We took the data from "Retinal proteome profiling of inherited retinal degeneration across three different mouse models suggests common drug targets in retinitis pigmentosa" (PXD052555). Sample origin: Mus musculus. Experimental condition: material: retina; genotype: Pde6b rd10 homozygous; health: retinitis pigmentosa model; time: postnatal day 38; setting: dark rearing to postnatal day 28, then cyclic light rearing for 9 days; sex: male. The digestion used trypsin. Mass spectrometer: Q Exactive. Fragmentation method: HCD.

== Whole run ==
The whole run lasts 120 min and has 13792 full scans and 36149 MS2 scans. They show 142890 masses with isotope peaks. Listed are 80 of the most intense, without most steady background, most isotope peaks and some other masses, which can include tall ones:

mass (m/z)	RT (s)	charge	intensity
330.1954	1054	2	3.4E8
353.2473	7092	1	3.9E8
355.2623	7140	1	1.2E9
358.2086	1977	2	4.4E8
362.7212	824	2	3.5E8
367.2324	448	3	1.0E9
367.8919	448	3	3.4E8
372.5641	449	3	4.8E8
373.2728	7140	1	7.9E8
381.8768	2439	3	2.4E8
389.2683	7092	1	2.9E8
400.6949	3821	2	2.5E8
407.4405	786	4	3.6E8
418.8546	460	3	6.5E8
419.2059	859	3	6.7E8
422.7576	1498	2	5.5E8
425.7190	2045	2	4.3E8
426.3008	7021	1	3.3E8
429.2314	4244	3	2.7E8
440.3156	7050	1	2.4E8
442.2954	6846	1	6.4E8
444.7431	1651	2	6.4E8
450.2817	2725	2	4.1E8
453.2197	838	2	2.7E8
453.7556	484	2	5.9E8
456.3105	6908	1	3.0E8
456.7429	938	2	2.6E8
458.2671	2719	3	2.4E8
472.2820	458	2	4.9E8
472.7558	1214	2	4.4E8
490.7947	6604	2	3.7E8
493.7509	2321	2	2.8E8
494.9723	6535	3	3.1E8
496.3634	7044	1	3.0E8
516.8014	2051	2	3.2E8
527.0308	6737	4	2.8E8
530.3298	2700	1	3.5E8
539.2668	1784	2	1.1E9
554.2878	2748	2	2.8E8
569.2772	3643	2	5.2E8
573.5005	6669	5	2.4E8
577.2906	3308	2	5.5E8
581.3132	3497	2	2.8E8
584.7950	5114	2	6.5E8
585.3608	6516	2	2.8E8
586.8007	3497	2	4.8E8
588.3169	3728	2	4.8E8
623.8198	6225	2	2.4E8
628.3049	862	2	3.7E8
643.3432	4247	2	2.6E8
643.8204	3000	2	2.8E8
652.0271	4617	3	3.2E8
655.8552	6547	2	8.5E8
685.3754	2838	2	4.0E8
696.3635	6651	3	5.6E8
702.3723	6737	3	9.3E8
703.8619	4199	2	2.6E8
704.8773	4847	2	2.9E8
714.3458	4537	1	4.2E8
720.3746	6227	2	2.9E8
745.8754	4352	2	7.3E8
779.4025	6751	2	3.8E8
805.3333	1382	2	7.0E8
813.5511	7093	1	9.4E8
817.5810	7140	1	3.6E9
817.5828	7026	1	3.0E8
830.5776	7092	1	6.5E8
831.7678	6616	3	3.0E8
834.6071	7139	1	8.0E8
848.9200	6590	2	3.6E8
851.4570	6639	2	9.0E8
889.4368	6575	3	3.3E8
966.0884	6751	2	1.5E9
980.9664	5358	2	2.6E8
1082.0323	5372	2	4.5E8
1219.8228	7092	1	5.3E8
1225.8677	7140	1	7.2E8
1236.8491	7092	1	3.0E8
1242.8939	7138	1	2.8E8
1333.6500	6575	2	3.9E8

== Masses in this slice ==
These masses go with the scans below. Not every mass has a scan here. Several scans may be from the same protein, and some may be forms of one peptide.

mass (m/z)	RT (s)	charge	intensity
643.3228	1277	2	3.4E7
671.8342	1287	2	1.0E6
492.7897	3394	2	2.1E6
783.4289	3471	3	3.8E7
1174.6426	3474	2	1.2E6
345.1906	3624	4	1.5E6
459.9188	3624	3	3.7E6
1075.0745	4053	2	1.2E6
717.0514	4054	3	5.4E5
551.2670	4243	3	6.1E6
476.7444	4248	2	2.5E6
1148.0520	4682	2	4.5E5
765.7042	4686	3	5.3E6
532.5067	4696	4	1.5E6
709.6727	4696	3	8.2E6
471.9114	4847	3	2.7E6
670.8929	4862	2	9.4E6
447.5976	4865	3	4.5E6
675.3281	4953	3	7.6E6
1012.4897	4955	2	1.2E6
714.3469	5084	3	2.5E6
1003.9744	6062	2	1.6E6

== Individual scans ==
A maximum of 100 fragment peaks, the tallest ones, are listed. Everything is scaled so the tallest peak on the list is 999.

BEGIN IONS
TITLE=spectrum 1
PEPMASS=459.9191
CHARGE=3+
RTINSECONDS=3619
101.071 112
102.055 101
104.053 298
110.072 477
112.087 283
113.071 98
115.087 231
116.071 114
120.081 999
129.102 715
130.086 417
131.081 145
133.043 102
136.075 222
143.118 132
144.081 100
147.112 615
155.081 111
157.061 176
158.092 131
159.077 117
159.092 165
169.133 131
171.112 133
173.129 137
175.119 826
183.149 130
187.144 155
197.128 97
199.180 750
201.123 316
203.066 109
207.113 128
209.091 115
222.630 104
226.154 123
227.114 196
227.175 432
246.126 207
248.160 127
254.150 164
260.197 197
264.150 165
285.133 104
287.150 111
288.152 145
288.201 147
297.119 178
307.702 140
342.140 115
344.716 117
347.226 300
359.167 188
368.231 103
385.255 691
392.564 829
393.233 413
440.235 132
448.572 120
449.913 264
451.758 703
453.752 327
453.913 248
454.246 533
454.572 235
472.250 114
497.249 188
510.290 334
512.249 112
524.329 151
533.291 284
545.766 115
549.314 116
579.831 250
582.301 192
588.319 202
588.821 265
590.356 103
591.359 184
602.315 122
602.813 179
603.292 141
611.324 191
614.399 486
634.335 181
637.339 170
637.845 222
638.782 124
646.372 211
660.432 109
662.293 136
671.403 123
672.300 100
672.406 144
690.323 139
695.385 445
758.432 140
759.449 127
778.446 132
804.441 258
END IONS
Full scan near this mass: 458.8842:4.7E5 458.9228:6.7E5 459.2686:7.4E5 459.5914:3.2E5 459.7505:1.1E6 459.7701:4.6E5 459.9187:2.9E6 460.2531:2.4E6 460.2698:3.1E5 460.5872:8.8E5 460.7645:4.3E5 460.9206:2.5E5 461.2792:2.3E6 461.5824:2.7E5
Rank 1: SDRLMSFRPIR
Match probability: 0.99
Protein: Beta-crystallin B1 (Crybb1, Q9WVJ5)
Peak assignments:
104.05	imm(M)
112.09	imm(R-NH3)
120.08	imm(F)
158.09	y1-NH3
175.12	y1
203.07	b2
288.20	y2
342.14	b3-NH3
344.72	y5^2+
359.17	b3
368.23	y3-NH3
385.26	y3
392.56	y9^3+
453.75	y7^2+
453.91	precursor-H2O^3+
454.25	precursor-NH3^3+
472.25	b4
497.25	b8^2+
510.29	y8^2+
524.33	y4-NH3
579.83	y9-NH3^2+
602.32	b10^2+
602.81	b10^2+ isotope
603.29	b5
637.34	y10-NH3^2+
637.85	y10-NH3^2+ isotope
671.40	y5-NH3
690.32	b6
758.43	y6-NH3

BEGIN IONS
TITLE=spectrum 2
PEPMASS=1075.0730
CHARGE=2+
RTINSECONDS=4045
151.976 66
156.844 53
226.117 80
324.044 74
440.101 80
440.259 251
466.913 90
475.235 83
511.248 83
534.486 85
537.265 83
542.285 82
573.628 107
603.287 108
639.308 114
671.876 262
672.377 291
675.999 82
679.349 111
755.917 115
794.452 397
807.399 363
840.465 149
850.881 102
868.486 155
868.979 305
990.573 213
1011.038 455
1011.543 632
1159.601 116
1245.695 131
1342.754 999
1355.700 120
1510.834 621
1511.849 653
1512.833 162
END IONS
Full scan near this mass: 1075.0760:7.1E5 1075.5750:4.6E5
Rank 1: GAPSTGPAPAPGPTPVPASVPRPA
Match probability: 0.90
Protein: Beta-crystallin B1 (Crybb1, Q9WVJ5)
Peak assignments:
226.12	b3
440.26	y4
511.25	internal PSTGPA
639.31	b8
671.88	y14^2+
672.38	y14^2+ isotope
755.92	y16^2+
794.45	y8
807.40	b10
868.49	y19^2+
990.57	y10
1011.04	y22^2+
1011.54	y22^2+ isotope
1245.70	y13
1342.75	y14
1355.70	b16
1510.83	y16
1511.85	y16 isotope

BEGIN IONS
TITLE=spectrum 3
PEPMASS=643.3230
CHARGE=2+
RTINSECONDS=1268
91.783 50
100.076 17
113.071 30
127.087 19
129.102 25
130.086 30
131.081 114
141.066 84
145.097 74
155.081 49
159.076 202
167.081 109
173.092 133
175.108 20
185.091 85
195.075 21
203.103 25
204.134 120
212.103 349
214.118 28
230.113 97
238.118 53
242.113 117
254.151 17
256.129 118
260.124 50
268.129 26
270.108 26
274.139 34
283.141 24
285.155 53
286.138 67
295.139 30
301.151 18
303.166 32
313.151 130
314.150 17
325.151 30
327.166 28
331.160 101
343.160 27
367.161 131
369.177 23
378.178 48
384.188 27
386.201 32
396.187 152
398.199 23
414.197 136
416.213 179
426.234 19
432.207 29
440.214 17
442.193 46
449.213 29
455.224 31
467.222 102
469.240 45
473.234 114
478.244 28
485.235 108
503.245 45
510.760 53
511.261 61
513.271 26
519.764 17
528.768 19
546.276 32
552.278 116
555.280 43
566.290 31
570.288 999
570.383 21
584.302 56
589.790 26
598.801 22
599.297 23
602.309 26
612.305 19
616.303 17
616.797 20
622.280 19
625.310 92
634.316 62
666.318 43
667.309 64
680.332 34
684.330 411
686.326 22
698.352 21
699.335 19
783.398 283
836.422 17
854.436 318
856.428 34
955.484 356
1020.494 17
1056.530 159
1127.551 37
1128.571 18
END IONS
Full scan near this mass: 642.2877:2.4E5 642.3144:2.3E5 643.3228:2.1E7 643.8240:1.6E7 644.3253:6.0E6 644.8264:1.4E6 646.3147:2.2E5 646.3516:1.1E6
Rank 1: ASATTAVNPGPDGK
Match probability: 0.99
Protein: Beta-crystallin B1 (Crybb1, Q9WVJ5)
Peak assignments:
127.09	internal PG-CO
129.10	y1-H2O
130.09	y1-NH3
131.08	a2
141.07	b2-H2O
145.10	internal AT-CO
155.08	internal PG
159.08	b2
173.09	internal AT
175.11	internal TT-CO
185.09	internal TT-H2O
203.10	internal TT
204.13	y2
212.10	b3-H2O
214.12	internal VN
230.11	b3
242.11	internal SAT-H2O
256.13	internal ATT-H2O
260.12	internal SAT
270.11	internal GPD
274.14	internal ATT
285.16	internal AVN
301.15	y3-H2O
303.17	a4
313.15	b4-H2O
331.16	b4
367.16	internal PGPD
386.20	internal TAVN
398.20	y4-H2O
414.20	b5-H2O
416.21	y4
432.21	b5
455.22	y5-H2O
469.24	y10-H2O^2+
473.23	y5
478.24	y10^2+
485.24	b6-H2O
503.25	b6
519.76	y11-H2O^2+
528.77	y11^2+
552.28	y6-H2O
555.28	y12-H2O^2+
570.29	y6
584.30	b7-H2O
598.80	y13-H2O^2+
602.31	b7
634.32	precursor-H2O^2+
666.32	y7-H2O
667.31	y7-NH3
684.33	y7
698.35	b8-H2O
699.34	b8-NH3
783.40	y8
836.42	y9-H2O
854.44	y9
955.48	y10
1056.53	y11

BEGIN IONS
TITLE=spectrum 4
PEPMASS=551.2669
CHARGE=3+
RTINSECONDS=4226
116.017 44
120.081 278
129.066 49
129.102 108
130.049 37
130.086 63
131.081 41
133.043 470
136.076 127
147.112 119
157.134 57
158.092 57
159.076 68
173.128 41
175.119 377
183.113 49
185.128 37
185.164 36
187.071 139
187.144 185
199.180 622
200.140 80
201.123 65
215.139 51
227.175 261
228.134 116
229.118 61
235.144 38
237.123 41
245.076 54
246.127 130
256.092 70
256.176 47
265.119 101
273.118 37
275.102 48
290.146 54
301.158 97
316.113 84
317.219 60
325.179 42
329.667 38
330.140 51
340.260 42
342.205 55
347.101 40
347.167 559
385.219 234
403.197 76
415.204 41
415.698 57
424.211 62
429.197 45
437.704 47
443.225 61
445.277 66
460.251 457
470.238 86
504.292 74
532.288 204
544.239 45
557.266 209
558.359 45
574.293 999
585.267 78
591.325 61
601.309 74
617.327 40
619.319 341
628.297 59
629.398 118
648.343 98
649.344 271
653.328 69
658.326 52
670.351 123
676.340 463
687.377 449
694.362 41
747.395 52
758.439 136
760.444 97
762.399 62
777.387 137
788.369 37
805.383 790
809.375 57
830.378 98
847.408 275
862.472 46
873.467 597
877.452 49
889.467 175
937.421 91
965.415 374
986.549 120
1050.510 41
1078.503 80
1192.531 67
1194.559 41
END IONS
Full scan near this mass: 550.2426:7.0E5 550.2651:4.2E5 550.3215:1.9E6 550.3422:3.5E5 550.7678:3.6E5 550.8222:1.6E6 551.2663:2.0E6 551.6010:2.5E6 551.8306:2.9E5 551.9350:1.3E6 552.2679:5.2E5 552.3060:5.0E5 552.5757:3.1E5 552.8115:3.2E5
Rank 1: RVEFSGEC[Carbamidomethyl]LNLGDR
Match probability: 0.99
Protein: Beta-crystallin B1 (Crybb1, Q9WVJ5)
Peak assignments:
120.08	b2-NH3^2+
133.04	imm(C(cam))
158.09	y1-NH3
159.08	internal GE-CO
175.12	y1
187.07	internal GE
200.14	internal LN-CO
201.12	internal VE-CO
228.13	internal LN
229.12	internal VE
256.18	b2
273.12	y2-NH3
290.15	y2
301.16	b5-H2O^2+
329.67	b6-H2O^2+
330.14	y3-NH3
347.10	internal GEC[Carbamidomethyl]
347.17	y3
385.22	b3
403.20	b7^2+
415.20	y7-H2O^2+
415.70	y7-NH3^2+
424.21	y7^2+
443.23	y4-NH3
460.25	y4
504.29	a4
532.29	b4
557.27	y5-NH3
574.29	y5
591.33	a5
601.31	b5-H2O
619.32	b5
648.34	a6
658.33	b6-H2O
670.35	y6-NH3
676.34	b6
687.38	y6
777.39	a7
805.38	b7
830.38	y7-NH3
847.41	y7
937.42	a8
965.42	b8
1078.50	b9
1192.53	b10
Likely also present: LLDEAIQAVK/2 at m/z 550.32, with y1 147.11, b2 227.18, y3 317.22, y4 445.28, y5 558.36, y6 629.40, y7 758.44, y8 873.47, y9 986.55

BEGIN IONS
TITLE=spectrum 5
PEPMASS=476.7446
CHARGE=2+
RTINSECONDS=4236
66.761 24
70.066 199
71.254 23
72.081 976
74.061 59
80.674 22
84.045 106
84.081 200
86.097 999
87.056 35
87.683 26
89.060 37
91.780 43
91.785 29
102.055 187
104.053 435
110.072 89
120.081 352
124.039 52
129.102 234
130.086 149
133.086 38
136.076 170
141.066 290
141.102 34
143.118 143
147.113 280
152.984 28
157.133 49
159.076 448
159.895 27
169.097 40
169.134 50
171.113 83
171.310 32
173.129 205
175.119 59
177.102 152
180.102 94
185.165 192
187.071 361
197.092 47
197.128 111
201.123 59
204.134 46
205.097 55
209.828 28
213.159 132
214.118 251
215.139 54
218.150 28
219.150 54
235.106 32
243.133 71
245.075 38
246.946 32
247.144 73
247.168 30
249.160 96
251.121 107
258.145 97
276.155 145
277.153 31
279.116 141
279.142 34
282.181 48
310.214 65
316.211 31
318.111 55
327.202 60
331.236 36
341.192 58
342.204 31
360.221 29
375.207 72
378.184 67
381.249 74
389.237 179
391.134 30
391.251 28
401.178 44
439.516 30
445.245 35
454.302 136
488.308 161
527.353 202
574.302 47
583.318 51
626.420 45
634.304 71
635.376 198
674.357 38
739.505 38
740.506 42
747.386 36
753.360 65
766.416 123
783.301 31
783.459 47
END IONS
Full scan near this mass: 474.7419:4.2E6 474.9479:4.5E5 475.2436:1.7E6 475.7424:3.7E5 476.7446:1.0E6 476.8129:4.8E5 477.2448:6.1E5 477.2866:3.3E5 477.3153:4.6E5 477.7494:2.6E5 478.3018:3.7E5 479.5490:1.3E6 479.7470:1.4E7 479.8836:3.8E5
Rank 1: GEMFVLEK
Match probability: 0.99
Protein: Beta-crystallin B1 (Crybb1, Q9WVJ5)
Peak assignments:
72.08	imm(V)
84.05	imm(E-H2O)
84.08	imm(K-NH3)
86.10	imm(L/I)
102.06	imm(E)
104.05	imm(M)
120.08	imm(F)
129.10	y1-H2O
130.09	y1-NH3
147.11	y1
159.08	a2
185.17	internal VL-CO
187.07	b2
213.16	internal VL
215.14	internal LE-CO
219.15	internal FV-CO
243.13	internal LE
247.14	internal FV
251.12	internal MF-CO
258.15	y2-H2O
276.16	y2
279.12	internal MF
318.11	b3
342.20	internal VLE
378.18	internal MFV
389.24	y3
488.31	y4
635.38	y5
766.42	y6
Likely also present: VNIVPVIAK/2 at m/z 476.81, with b2 214.12, y2 218.15, b3 327.20, y3 331.24, y5 527.35, y6 626.42, y7 739.51

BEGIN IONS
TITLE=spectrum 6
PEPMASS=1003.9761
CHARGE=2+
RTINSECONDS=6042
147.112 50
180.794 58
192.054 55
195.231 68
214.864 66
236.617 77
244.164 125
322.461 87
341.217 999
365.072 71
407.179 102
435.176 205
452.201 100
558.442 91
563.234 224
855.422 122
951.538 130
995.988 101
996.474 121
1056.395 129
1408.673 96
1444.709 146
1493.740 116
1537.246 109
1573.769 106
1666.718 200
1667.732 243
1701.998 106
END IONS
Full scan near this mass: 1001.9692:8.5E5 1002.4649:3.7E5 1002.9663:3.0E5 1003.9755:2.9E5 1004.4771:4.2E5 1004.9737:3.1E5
Rank 1: [Gln->pyro-Glu]-QWHQEGC[Carbamidomethyl]FPVLTAEPPK
Match probability: 0.90
Protein: Beta-crystallin B1 (Crybb1, Q9WVJ5)
Peak assignments:
147.11	y1
244.16	y2
341.22	y3
407.18	a3
435.18	b3
452.20	internal WHQ
563.23	b4
855.42	y15^2+
951.54	y9
1056.40	b8
1444.71	y13
1666.72	b14
1667.73	b14 isotope

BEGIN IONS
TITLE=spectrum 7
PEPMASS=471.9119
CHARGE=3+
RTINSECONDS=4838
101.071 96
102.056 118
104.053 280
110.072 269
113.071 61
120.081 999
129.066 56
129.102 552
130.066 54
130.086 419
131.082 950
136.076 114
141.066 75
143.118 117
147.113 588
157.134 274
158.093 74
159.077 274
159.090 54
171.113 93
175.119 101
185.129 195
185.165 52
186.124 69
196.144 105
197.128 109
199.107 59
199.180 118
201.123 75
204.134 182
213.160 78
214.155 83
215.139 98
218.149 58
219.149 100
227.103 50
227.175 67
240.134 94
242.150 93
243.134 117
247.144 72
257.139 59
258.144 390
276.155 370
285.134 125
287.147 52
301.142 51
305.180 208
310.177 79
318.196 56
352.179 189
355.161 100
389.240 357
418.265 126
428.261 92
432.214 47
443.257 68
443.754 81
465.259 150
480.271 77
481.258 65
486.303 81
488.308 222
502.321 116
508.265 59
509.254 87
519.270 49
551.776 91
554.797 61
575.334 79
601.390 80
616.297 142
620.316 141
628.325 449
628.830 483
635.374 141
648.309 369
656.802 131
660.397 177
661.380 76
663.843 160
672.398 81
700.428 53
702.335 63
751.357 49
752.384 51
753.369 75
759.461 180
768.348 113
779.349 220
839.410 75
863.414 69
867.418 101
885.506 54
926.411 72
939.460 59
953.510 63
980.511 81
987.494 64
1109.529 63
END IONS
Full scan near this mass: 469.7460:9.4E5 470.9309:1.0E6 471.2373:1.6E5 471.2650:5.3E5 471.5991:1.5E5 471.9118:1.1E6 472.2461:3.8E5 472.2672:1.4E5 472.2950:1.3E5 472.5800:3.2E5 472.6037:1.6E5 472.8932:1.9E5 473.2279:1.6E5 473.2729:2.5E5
Compared with scan 5, the neutral mass is about 461.24 Da heavier. Recurring here: that scan's y1, y2, y3, y4 and y5. Shifted by that mass: that scan's b2 to 648.31 (b6 here), b3 to 779.35 (b7 here).
Rank 1: SAFRGEMFVLEK
Match probability: 0.99
Protein: Beta-crystallin B1 (Crybb1, Q9WVJ5)
Peak assignments:
102.06	imm(E)
104.05	imm(M)
120.08	imm(F)
129.10	y1-H2O
130.07	y2-NH3^2+
130.09	y1-NH3
131.08	a2
141.07	b2-H2O
147.11	y1
159.08	b2
185.17	internal VL-CO
213.16	internal VL
215.14	internal LE-CO
219.15	internal FV-CO
243.13	internal LE
247.14	internal FV
258.14	y2-H2O
276.16	y2
318.20	y5^2+
389.24	y3
488.31	y4
519.27	b5
554.80	y9^2+
620.32	a6
628.33	y10^2+
628.83	y10^2+ isotope
635.37	y5
648.31	b6
663.84	y11^2+
751.36	a7
779.35	b7
926.41	b8

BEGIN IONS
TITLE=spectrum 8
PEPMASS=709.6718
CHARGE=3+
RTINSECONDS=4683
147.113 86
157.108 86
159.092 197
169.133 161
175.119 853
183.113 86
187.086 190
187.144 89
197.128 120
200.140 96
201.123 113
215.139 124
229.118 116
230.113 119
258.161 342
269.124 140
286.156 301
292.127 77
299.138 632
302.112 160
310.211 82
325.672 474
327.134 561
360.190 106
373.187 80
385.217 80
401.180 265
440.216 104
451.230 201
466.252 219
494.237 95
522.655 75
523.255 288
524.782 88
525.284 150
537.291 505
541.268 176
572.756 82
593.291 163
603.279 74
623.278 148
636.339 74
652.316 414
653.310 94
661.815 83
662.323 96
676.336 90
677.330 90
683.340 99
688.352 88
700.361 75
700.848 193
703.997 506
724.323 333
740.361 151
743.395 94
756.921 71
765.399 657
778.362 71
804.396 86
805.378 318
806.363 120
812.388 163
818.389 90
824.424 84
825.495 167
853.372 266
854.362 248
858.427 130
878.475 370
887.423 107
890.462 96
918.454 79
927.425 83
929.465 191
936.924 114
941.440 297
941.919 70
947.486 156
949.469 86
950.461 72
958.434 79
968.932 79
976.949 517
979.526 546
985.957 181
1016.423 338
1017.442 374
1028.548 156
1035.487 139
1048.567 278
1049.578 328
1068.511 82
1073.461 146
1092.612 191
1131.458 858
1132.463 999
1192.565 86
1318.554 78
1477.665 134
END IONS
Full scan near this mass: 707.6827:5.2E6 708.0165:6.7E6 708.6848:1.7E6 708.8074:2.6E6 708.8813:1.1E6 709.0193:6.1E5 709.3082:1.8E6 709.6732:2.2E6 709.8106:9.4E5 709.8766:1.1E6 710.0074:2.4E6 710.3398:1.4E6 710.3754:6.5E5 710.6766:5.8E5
Relative to scan 4, this peptide measures about 475.21 Da heavier. The peaks in common include that scan's b3, b6, b7 and y1. Shifted by that mass, divided by the ion's charge: scan 4's y7^2+ to 661.82 (y11^2+ here).
Rank 1: RVEFSGEC[Carbamidomethyl]LNLGDRGFDR
Match probability: 0.99
Protein: Beta-crystallin B1 (Crybb1, Q9WVJ5)
Peak assignments:
157.11	y1-H2O
175.12	y1
325.67	y5^2+
385.22	b3
494.24	y4
653.31	b11^2+
661.82	y11^2+
676.34	b6
704.00	precursor-NH3^3+
805.38	b7
918.45	y8-NH3
927.43	y16-H2O^2+
976.95	b17^2+
985.96	y17^2+
1192.57	b10
1477.67	b13

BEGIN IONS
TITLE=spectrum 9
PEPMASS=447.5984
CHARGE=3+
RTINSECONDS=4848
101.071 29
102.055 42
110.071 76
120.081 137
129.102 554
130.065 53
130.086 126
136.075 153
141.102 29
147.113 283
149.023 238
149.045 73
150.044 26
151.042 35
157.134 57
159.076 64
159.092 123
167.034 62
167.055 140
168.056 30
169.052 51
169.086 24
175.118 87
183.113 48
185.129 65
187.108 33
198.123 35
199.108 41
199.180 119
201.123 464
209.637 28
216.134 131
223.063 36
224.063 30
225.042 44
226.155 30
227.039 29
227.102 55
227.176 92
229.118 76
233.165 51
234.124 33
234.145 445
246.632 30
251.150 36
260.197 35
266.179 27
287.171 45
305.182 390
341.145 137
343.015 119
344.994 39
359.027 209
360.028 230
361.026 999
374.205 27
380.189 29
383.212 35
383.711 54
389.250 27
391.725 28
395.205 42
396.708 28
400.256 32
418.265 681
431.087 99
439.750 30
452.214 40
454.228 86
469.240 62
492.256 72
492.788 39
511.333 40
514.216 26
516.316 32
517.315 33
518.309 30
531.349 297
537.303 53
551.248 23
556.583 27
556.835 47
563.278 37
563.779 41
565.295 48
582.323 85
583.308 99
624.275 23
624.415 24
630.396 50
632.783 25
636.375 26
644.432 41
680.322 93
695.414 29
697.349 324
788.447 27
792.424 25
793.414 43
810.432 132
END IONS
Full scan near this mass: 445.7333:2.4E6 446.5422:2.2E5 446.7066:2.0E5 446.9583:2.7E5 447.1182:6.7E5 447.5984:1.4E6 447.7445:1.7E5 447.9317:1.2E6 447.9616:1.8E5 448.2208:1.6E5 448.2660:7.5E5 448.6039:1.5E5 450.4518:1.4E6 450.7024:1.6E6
Rank 1: DLKPENLLLASK
Match probability: 0.99
Protein: Calcium/calmodulin-dependent protein kinase type II subunit delta (Camk2d, Q6PHZ2) (or a close relative)
Peak assignments:
102.06	imm(E)
129.10	y1-H2O
130.09	y1-NH3
147.11	y1
201.12	a2
209.64	y4^2+
216.13	y2-H2O
229.12	b2
234.15	y2
266.18	y5^2+
287.17	y3-H2O
305.18	y3
341.15	internal PEN
400.26	y4-H2O
418.27	y4
454.23	internal PENL
469.24	internal KPEN
492.79	y9^2+
531.35	y5
556.84	y10^2+
565.30	b5-H2O
583.31	b5
644.43	y6
680.32	b6-NH3
697.35	b6
792.42	b7-H2O
793.41	b7-NH3
810.43	b7

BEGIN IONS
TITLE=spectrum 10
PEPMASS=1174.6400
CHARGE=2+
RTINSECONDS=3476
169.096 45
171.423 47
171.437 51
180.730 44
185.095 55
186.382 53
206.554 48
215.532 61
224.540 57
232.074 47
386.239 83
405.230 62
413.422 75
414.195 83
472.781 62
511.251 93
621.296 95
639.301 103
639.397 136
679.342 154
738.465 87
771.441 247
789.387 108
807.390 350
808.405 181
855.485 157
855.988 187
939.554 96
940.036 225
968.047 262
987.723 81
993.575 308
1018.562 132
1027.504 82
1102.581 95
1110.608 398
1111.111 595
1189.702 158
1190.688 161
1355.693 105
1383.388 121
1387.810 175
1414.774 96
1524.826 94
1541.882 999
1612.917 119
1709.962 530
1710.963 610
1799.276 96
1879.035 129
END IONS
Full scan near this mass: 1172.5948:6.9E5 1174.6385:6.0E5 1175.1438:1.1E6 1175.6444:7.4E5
Relative to scan 2, this peptide measures about 199.13 Da heavier. The peaks in common include that scan's b8, b10 and b16. Moved by the same mass, divided by the ion's charge: that scan's y4 to 639.40 (y6 here), y8 to 993.58 (y10 here), y10 to 1189.70 (y12 here), y14 to 1541.88 (y16 here), y14^2+ to 771.44 (y16^2+ here).
Rank 1: GAPSTGPAPAPGPTPVPASVPRPAAK
Match probability: 0.90
Protein: Beta-crystallin B1 (Crybb1, Q9WVJ5)
Peak assignments:
169.10	internal AP
386.24	y4
414.20	b5
511.25	internal PSTGPA
621.30	b8-H2O
639.30	b8
639.40	y6
738.47	y7
771.44	y16^2+
789.39	b10-H2O
807.39	b10
855.49	y18^2+
855.99	y18^2+ isotope
968.05	y21^2+
993.58	y10
1018.56	y22^2+
1110.61	y24^2+
1111.11	y24^2+ isotope
1189.70	y12
1355.69	b16
1387.81	y14
1524.83	y16-NH3
1541.88	y16
1612.92	y17
1709.96	y18
1710.96	y18 isotope

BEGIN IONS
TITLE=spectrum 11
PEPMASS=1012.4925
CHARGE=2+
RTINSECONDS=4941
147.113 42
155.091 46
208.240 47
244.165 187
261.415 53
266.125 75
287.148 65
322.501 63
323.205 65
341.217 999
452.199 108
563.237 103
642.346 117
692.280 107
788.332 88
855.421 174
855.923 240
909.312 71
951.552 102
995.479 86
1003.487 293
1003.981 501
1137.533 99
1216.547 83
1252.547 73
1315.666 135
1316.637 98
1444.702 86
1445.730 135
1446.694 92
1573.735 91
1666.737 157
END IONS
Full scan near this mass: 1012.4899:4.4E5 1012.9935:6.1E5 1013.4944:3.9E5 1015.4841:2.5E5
Relative to scan 6, this peptide measures about 17.03 Da heavier. The peaks in common include that scan's y1, y2, y3, y9, y13 and y15^2+. Shifted by that mass: that scan's b3 to 452.20.
Rank 1: QWHQEGC[Carbamidomethyl]FPVLTAEPPK
Match probability: 0.99
Protein: Beta-crystallin B1 (Crybb1, Q9WVJ5)
Peak assignments:
147.11	y1
244.17	y2
266.13	internal HQ
287.15	a2
323.21	y3-H2O
341.22	y3
452.20	b3
563.24	b4-NH3
642.35	y6
692.28	b5-NH3
855.42	y15^2+
855.92	y15^2+ isotope
951.55	y9
1003.49	precursor-H2O^2+
1003.98	precursor-NH3^2+
1315.67	y12
1444.70	y13
1666.74	b14-NH3

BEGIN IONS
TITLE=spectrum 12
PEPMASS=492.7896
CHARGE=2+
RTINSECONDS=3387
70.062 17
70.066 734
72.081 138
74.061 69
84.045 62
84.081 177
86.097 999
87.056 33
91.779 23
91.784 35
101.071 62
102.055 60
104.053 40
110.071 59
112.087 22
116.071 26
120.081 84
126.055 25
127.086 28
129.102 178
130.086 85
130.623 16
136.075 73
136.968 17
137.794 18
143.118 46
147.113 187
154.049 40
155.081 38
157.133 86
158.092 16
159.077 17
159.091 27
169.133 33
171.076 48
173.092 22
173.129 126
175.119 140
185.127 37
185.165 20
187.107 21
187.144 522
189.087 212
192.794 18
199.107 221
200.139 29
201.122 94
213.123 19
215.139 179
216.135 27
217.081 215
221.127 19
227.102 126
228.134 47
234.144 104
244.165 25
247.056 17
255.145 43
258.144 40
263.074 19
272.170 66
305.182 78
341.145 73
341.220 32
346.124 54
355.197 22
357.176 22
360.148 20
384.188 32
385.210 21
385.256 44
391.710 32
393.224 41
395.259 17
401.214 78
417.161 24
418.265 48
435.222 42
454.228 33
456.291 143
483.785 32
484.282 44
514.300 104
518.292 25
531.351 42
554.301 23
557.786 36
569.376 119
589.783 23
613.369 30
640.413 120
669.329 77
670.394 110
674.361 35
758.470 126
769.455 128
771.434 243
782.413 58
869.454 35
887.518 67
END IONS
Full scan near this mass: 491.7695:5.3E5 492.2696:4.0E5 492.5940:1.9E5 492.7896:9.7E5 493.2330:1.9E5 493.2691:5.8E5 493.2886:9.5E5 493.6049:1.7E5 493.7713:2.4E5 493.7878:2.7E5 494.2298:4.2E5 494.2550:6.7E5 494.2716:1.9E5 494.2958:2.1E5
Relative to scan 9, this peptide measures about 356.21 Da lighter. Recurring here: that scan's y1, y2, y3, y4 and y5. Shifted by that mass: that scan's b5 to 227.10 (b2 here), b6 to 341.15 (b3 here), b7 to 454.23 (b4 here).
Rank 1: PENLLLASK
Match probability: 0.99
Protein: Calcium/calmodulin-dependent protein kinase type II subunit delta (Camk2d, Q6PHZ2) (or a close relative)
Peak assignments:
70.07	imm(P)
84.05	imm(E-H2O)
84.08	imm(K-NH3)
86.10	imm(L/I)
87.06	imm(N)
102.06	imm(E)
129.10	y1-H2O
130.09	y1-NH3
147.11	y1
199.11	a2
201.12	y4-NH3^2+
216.14	y2-H2O
227.10	b2
234.14	y2
305.18	y3
341.15	b3
341.22	internal NLL
357.18	internal ENL
418.27	y4
454.23	b4
483.79	precursor-H2O^2+
531.35	y5
758.47	y7
887.52	y8

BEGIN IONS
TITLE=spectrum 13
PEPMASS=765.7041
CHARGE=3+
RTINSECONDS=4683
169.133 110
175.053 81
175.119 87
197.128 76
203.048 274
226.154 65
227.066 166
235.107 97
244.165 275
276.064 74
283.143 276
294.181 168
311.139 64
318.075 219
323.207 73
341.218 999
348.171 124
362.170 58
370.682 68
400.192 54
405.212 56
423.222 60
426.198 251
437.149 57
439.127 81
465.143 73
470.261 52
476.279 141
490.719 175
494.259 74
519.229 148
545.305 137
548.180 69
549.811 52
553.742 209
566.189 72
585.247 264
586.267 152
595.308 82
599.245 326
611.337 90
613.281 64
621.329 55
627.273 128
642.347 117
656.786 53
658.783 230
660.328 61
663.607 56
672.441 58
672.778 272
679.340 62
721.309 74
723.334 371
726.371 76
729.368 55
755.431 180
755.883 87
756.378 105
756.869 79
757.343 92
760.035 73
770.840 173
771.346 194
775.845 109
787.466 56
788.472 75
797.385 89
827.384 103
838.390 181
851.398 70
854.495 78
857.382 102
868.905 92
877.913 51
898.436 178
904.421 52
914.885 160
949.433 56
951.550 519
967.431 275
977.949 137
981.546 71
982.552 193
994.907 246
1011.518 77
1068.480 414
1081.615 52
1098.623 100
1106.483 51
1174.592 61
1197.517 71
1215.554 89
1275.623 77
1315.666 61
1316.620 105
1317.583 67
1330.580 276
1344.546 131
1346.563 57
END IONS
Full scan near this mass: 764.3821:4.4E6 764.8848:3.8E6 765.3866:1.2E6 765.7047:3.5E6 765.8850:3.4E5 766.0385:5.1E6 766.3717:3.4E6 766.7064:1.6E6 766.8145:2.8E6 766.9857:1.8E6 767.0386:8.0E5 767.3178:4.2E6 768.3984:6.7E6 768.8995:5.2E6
Against scan 11, this peptide measures about 271.12 Da heavier. Shared peaks include scan 11's y2, y3, y6, y9 and y12. Shifted by that mass: scan 11's b3 to 723.33 (b5 here).
Rank 1: DRQWHQEGC[Carbamidomethyl]FPVLTAEPPK
Match probability: 0.99
Protein: Beta-crystallin B1 (Crybb1, Q9WVJ5)
Peak assignments:
169.13	internal PV-CO
197.13	internal PV
226.15	y2-H2O
244.17	y2
323.21	y3-H2O
341.22	y3
362.17	b5^2+
400.19	b3
426.20	b6^2+
470.26	y4
476.28	y9^2+
490.72	b7^2+
519.23	b8^2+
549.81	y10^2+
586.27	b4
599.25	b9^2+
611.34	internal PVLTAE
642.35	y6
672.78	b10^2+
721.31	b11^2+
723.33	b5
755.43	y7
760.04	precursor-NH3^3+
770.84	b12^2+
771.35	b12^2+ isotope
827.38	b13^2+
851.40	b6
854.50	y8
868.91	b14-H2O^2+
877.91	b14^2+
904.42	b15-H2O^2+
951.55	y9
977.95	b16^2+
1098.62	y10
1315.67	y12
1344.55	b10

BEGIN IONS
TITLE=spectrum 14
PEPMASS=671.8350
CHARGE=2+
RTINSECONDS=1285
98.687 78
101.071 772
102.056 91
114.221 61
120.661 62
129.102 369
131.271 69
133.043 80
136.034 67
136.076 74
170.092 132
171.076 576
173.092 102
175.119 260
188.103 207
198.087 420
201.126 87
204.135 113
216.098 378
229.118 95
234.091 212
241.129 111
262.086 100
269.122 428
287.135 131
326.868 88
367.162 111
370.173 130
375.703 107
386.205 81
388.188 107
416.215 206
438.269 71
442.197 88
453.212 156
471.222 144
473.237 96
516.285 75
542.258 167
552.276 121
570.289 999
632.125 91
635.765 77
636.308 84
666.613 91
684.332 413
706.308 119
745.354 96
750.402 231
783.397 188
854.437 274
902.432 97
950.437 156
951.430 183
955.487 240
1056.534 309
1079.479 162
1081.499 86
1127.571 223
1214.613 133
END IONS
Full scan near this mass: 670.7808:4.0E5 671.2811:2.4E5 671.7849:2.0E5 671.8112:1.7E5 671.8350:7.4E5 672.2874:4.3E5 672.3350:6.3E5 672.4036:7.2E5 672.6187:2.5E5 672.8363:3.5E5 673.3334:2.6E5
Compared with scan 3, the neutral mass is about 57.02 Da heavier. Shared peaks include scan 3's y4, y5, y6, y7, y8, y9, y10 and y11. Moved by the same mass: scan 3's b2 to 216.10, b3 to 287.14, b4 to 388.19.
Rank 1: [Carbamidomethyl]-ASATTAVNPGPDGK
Match probability: 0.70
Next best: other 0.30
Protein: Beta-crystallin B1 (Crybb1, Q9WVJ5), if the peptide is right
Peak assignments:
101.07	a1
129.10	y1-H2O
173.09	internal AT
188.10	a2
198.09	b2-H2O
204.14	y2
216.10	b2
269.12	b3-H2O
287.14	b3
367.16	internal PGPD
370.17	b4-H2O
386.21	internal TAVN
388.19	b4
416.22	y4
471.22	b5-H2O
473.24	y5
542.26	b6-H2O
552.28	y6-H2O
570.29	y6
684.33	y7
783.40	y8
854.44	y9
955.49	y10
1056.53	y11
1127.57	y12
1214.61	y13

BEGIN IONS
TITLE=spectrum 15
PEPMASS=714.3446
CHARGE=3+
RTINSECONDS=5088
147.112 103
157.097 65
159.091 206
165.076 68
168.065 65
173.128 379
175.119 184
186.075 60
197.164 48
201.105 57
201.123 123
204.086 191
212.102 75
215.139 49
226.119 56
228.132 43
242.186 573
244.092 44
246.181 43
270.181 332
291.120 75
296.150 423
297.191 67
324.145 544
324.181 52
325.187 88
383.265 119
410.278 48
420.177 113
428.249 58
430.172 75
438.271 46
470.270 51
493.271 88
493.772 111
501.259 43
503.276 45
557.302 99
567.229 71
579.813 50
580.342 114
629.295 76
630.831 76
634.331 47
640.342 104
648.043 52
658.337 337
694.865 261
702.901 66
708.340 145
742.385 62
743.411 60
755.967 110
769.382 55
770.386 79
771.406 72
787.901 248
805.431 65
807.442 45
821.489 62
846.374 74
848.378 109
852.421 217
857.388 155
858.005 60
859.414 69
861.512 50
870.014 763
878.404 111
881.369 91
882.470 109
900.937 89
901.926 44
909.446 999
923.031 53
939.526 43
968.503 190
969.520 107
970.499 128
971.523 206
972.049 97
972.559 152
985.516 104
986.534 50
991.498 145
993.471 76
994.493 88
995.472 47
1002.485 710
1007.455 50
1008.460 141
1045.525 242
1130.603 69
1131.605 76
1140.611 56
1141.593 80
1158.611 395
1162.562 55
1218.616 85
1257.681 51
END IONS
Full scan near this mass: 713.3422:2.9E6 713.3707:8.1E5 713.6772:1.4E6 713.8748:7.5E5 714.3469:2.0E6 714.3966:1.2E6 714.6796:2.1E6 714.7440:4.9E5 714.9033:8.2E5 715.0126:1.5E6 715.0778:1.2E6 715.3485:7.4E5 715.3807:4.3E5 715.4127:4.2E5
Rank 1: HWNEWGAFQPQMQAVRR
Match probability: 0.99
Protein: Beta-crystallin B1 (Crybb1, Q9WVJ5)
Peak assignments:
159.09	imm(W)
175.12	y1
296.15	a2
324.15	b2
420.18	b3-H2O
430.17	internal WNE
493.27	y8^2+
557.30	y9^2+
567.23	b4
630.83	y10^2+
694.87	y12^2+
708.34	precursor-H2O^3+
787.90	y13^2+
852.42	y14^2+
881.37	b7
900.94	y15-NH3^2+
909.45	y15^2+
968.50	y8-NH3
993.47	y16-H2O^2+
1002.49	y16^2+
Likely also present: IPGGIIEDSC[Carbamidomethyl]VLR/2 at m/z 714.88, with b4 325.19, b5 438.27, y5 634.33, y7 878.40, y11 1218.62

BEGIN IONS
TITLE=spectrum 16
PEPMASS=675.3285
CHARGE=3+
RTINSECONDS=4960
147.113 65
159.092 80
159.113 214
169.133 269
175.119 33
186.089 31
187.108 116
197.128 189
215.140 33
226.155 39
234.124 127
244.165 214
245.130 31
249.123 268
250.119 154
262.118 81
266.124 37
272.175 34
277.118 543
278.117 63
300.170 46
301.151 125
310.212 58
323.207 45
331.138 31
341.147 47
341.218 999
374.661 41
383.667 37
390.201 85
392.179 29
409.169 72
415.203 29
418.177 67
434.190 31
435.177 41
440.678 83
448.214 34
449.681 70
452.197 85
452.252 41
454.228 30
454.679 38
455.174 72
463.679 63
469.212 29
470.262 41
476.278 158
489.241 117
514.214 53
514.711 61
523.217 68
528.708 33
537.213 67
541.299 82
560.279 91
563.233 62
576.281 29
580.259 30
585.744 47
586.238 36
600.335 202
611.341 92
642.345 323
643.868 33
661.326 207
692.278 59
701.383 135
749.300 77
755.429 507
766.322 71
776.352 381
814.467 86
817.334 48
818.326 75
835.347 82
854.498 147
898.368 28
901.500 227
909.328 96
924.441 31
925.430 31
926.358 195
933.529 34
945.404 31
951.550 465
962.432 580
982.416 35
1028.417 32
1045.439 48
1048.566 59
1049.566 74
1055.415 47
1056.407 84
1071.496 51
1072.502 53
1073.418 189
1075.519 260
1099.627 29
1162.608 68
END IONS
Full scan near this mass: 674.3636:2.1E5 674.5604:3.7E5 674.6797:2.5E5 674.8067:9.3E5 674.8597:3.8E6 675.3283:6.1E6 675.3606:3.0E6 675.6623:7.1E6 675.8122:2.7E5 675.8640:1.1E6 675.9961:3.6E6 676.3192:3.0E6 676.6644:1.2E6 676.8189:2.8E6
Same neutral mass as scan 11, in a different charge state and at about the same time. The peaks in common include scan 11's b3, y1, y2, y3, y6 and y9.
Rank 1: QWHQEGC[Carbamidomethyl]FPVLTAEPPK
Match probability: 0.99
Protein: Beta-crystallin B1 (Crybb1, Q9WVJ5)
Peak assignments:
147.11	y1
159.09	imm(W)
169.13	internal PV-CO
197.13	internal PV
215.14	internal LT
226.16	y2-H2O
244.17	y2
245.13	internal FP
266.12	internal HQ
310.21	internal PVL
323.21	y3-H2O
341.22	y3
374.66	b6-H2O^2+
383.67	b6^2+
434.19	b3-H2O
435.18	b3-NH3
452.20	b3
452.25	y4-H2O
454.68	b7-H2O^2+
455.17	b7-NH3^2+
463.68	b7^2+
470.26	y4
476.28	y9^2+
528.71	b8-NH3^2+
537.21	b8^2+
541.30	y5
563.23	b4-NH3
580.26	b4
585.74	b9^2+
611.34	internal PVLTAE
642.35	y6
692.28	b5-NH3
749.30	b6-NH3
755.43	y7
766.32	b6
854.50	y8
909.33	b7-NH3
926.36	b7
933.53	y9-H2O
951.55	y9
1055.42	b8-H2O
1056.41	b8-NH3
1073.42	b8

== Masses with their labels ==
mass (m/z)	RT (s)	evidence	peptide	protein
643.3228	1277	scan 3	ASATTAVNPGPDGK	Crybb1
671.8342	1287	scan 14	[Carbamidomethyl]-ASATTAVNPGPDGK (uncertain)	Crybb1, if the peptide is right
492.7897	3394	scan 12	PENLLLASK	Camk2d (or a close relative)
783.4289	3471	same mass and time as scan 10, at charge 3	GAPSTGPAPAPGPTPVPASVPRPAAK	Crybb1
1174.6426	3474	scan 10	GAPSTGPAPAPGPTPVPASVPRPAAK	Crybb1
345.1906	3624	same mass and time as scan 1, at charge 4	SDRLMSFRPIR	Crybb1
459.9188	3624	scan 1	SDRLMSFRPIR	Crybb1
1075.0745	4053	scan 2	GAPSTGPAPAPGPTPVPASVPRPA	Crybb1
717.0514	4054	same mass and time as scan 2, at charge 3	GAPSTGPAPAPGPTPVPASVPRPA	Crybb1
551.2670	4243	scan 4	RVEFSGEC[Carbamidomethyl]LNLGDR	Crybb1
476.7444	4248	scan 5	GEMFVLEK	Crybb1
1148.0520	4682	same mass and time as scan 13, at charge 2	DRQWHQEGC[Carbamidomethyl]FPVLTAEPPK	Crybb1
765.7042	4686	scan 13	DRQWHQEGC[Carbamidomethyl]FPVLTAEPPK	Crybb1
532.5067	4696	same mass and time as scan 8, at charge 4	RVEFSGEC[Carbamidomethyl]LNLGDRGFDR	Crybb1
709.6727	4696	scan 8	RVEFSGEC[Carbamidomethyl]LNLGDRGFDR	Crybb1
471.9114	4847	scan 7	SAFRGEMFVLEK	Crybb1
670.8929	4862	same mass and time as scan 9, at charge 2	DLKPENLLLASK	Camk2d (or a close relative)
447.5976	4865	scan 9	DLKPENLLLASK	Camk2d (or a close relative)
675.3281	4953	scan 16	QWHQEGC[Carbamidomethyl]FPVLTAEPPK	Crybb1
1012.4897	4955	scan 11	QWHQEGC[Carbamidomethyl]FPVLTAEPPK	Crybb1
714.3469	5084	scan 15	HWNEWGAFQPQMQAVRR	Crybb1
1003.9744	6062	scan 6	[Gln->pyro-Glu]-QWHQEGC[Carbamidomethyl]FPVLTAEPPK	Crybb1

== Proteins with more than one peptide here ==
- Scans 1, 2, 3, 4, 5, 6, 7, 8, 10, 11, 13, 15 and 16: 11 peptides of Beta-crystallin B1 (Crybb1, Q9WVJ5). These scans cover residues 7-20, 23-48, 71-88, 105-116, 131-141, 213-229 and 232-250 of its 250 residues. Scan 14 may belong here too.
- Scans 9 and 12: 2 peptides of Calcium/calmodulin-dependent protein kinase type II subunit delta (Camk2d, Q6PHZ2). These scans cover residues 136-147 of its 499 residues. Each could also come from a close relative.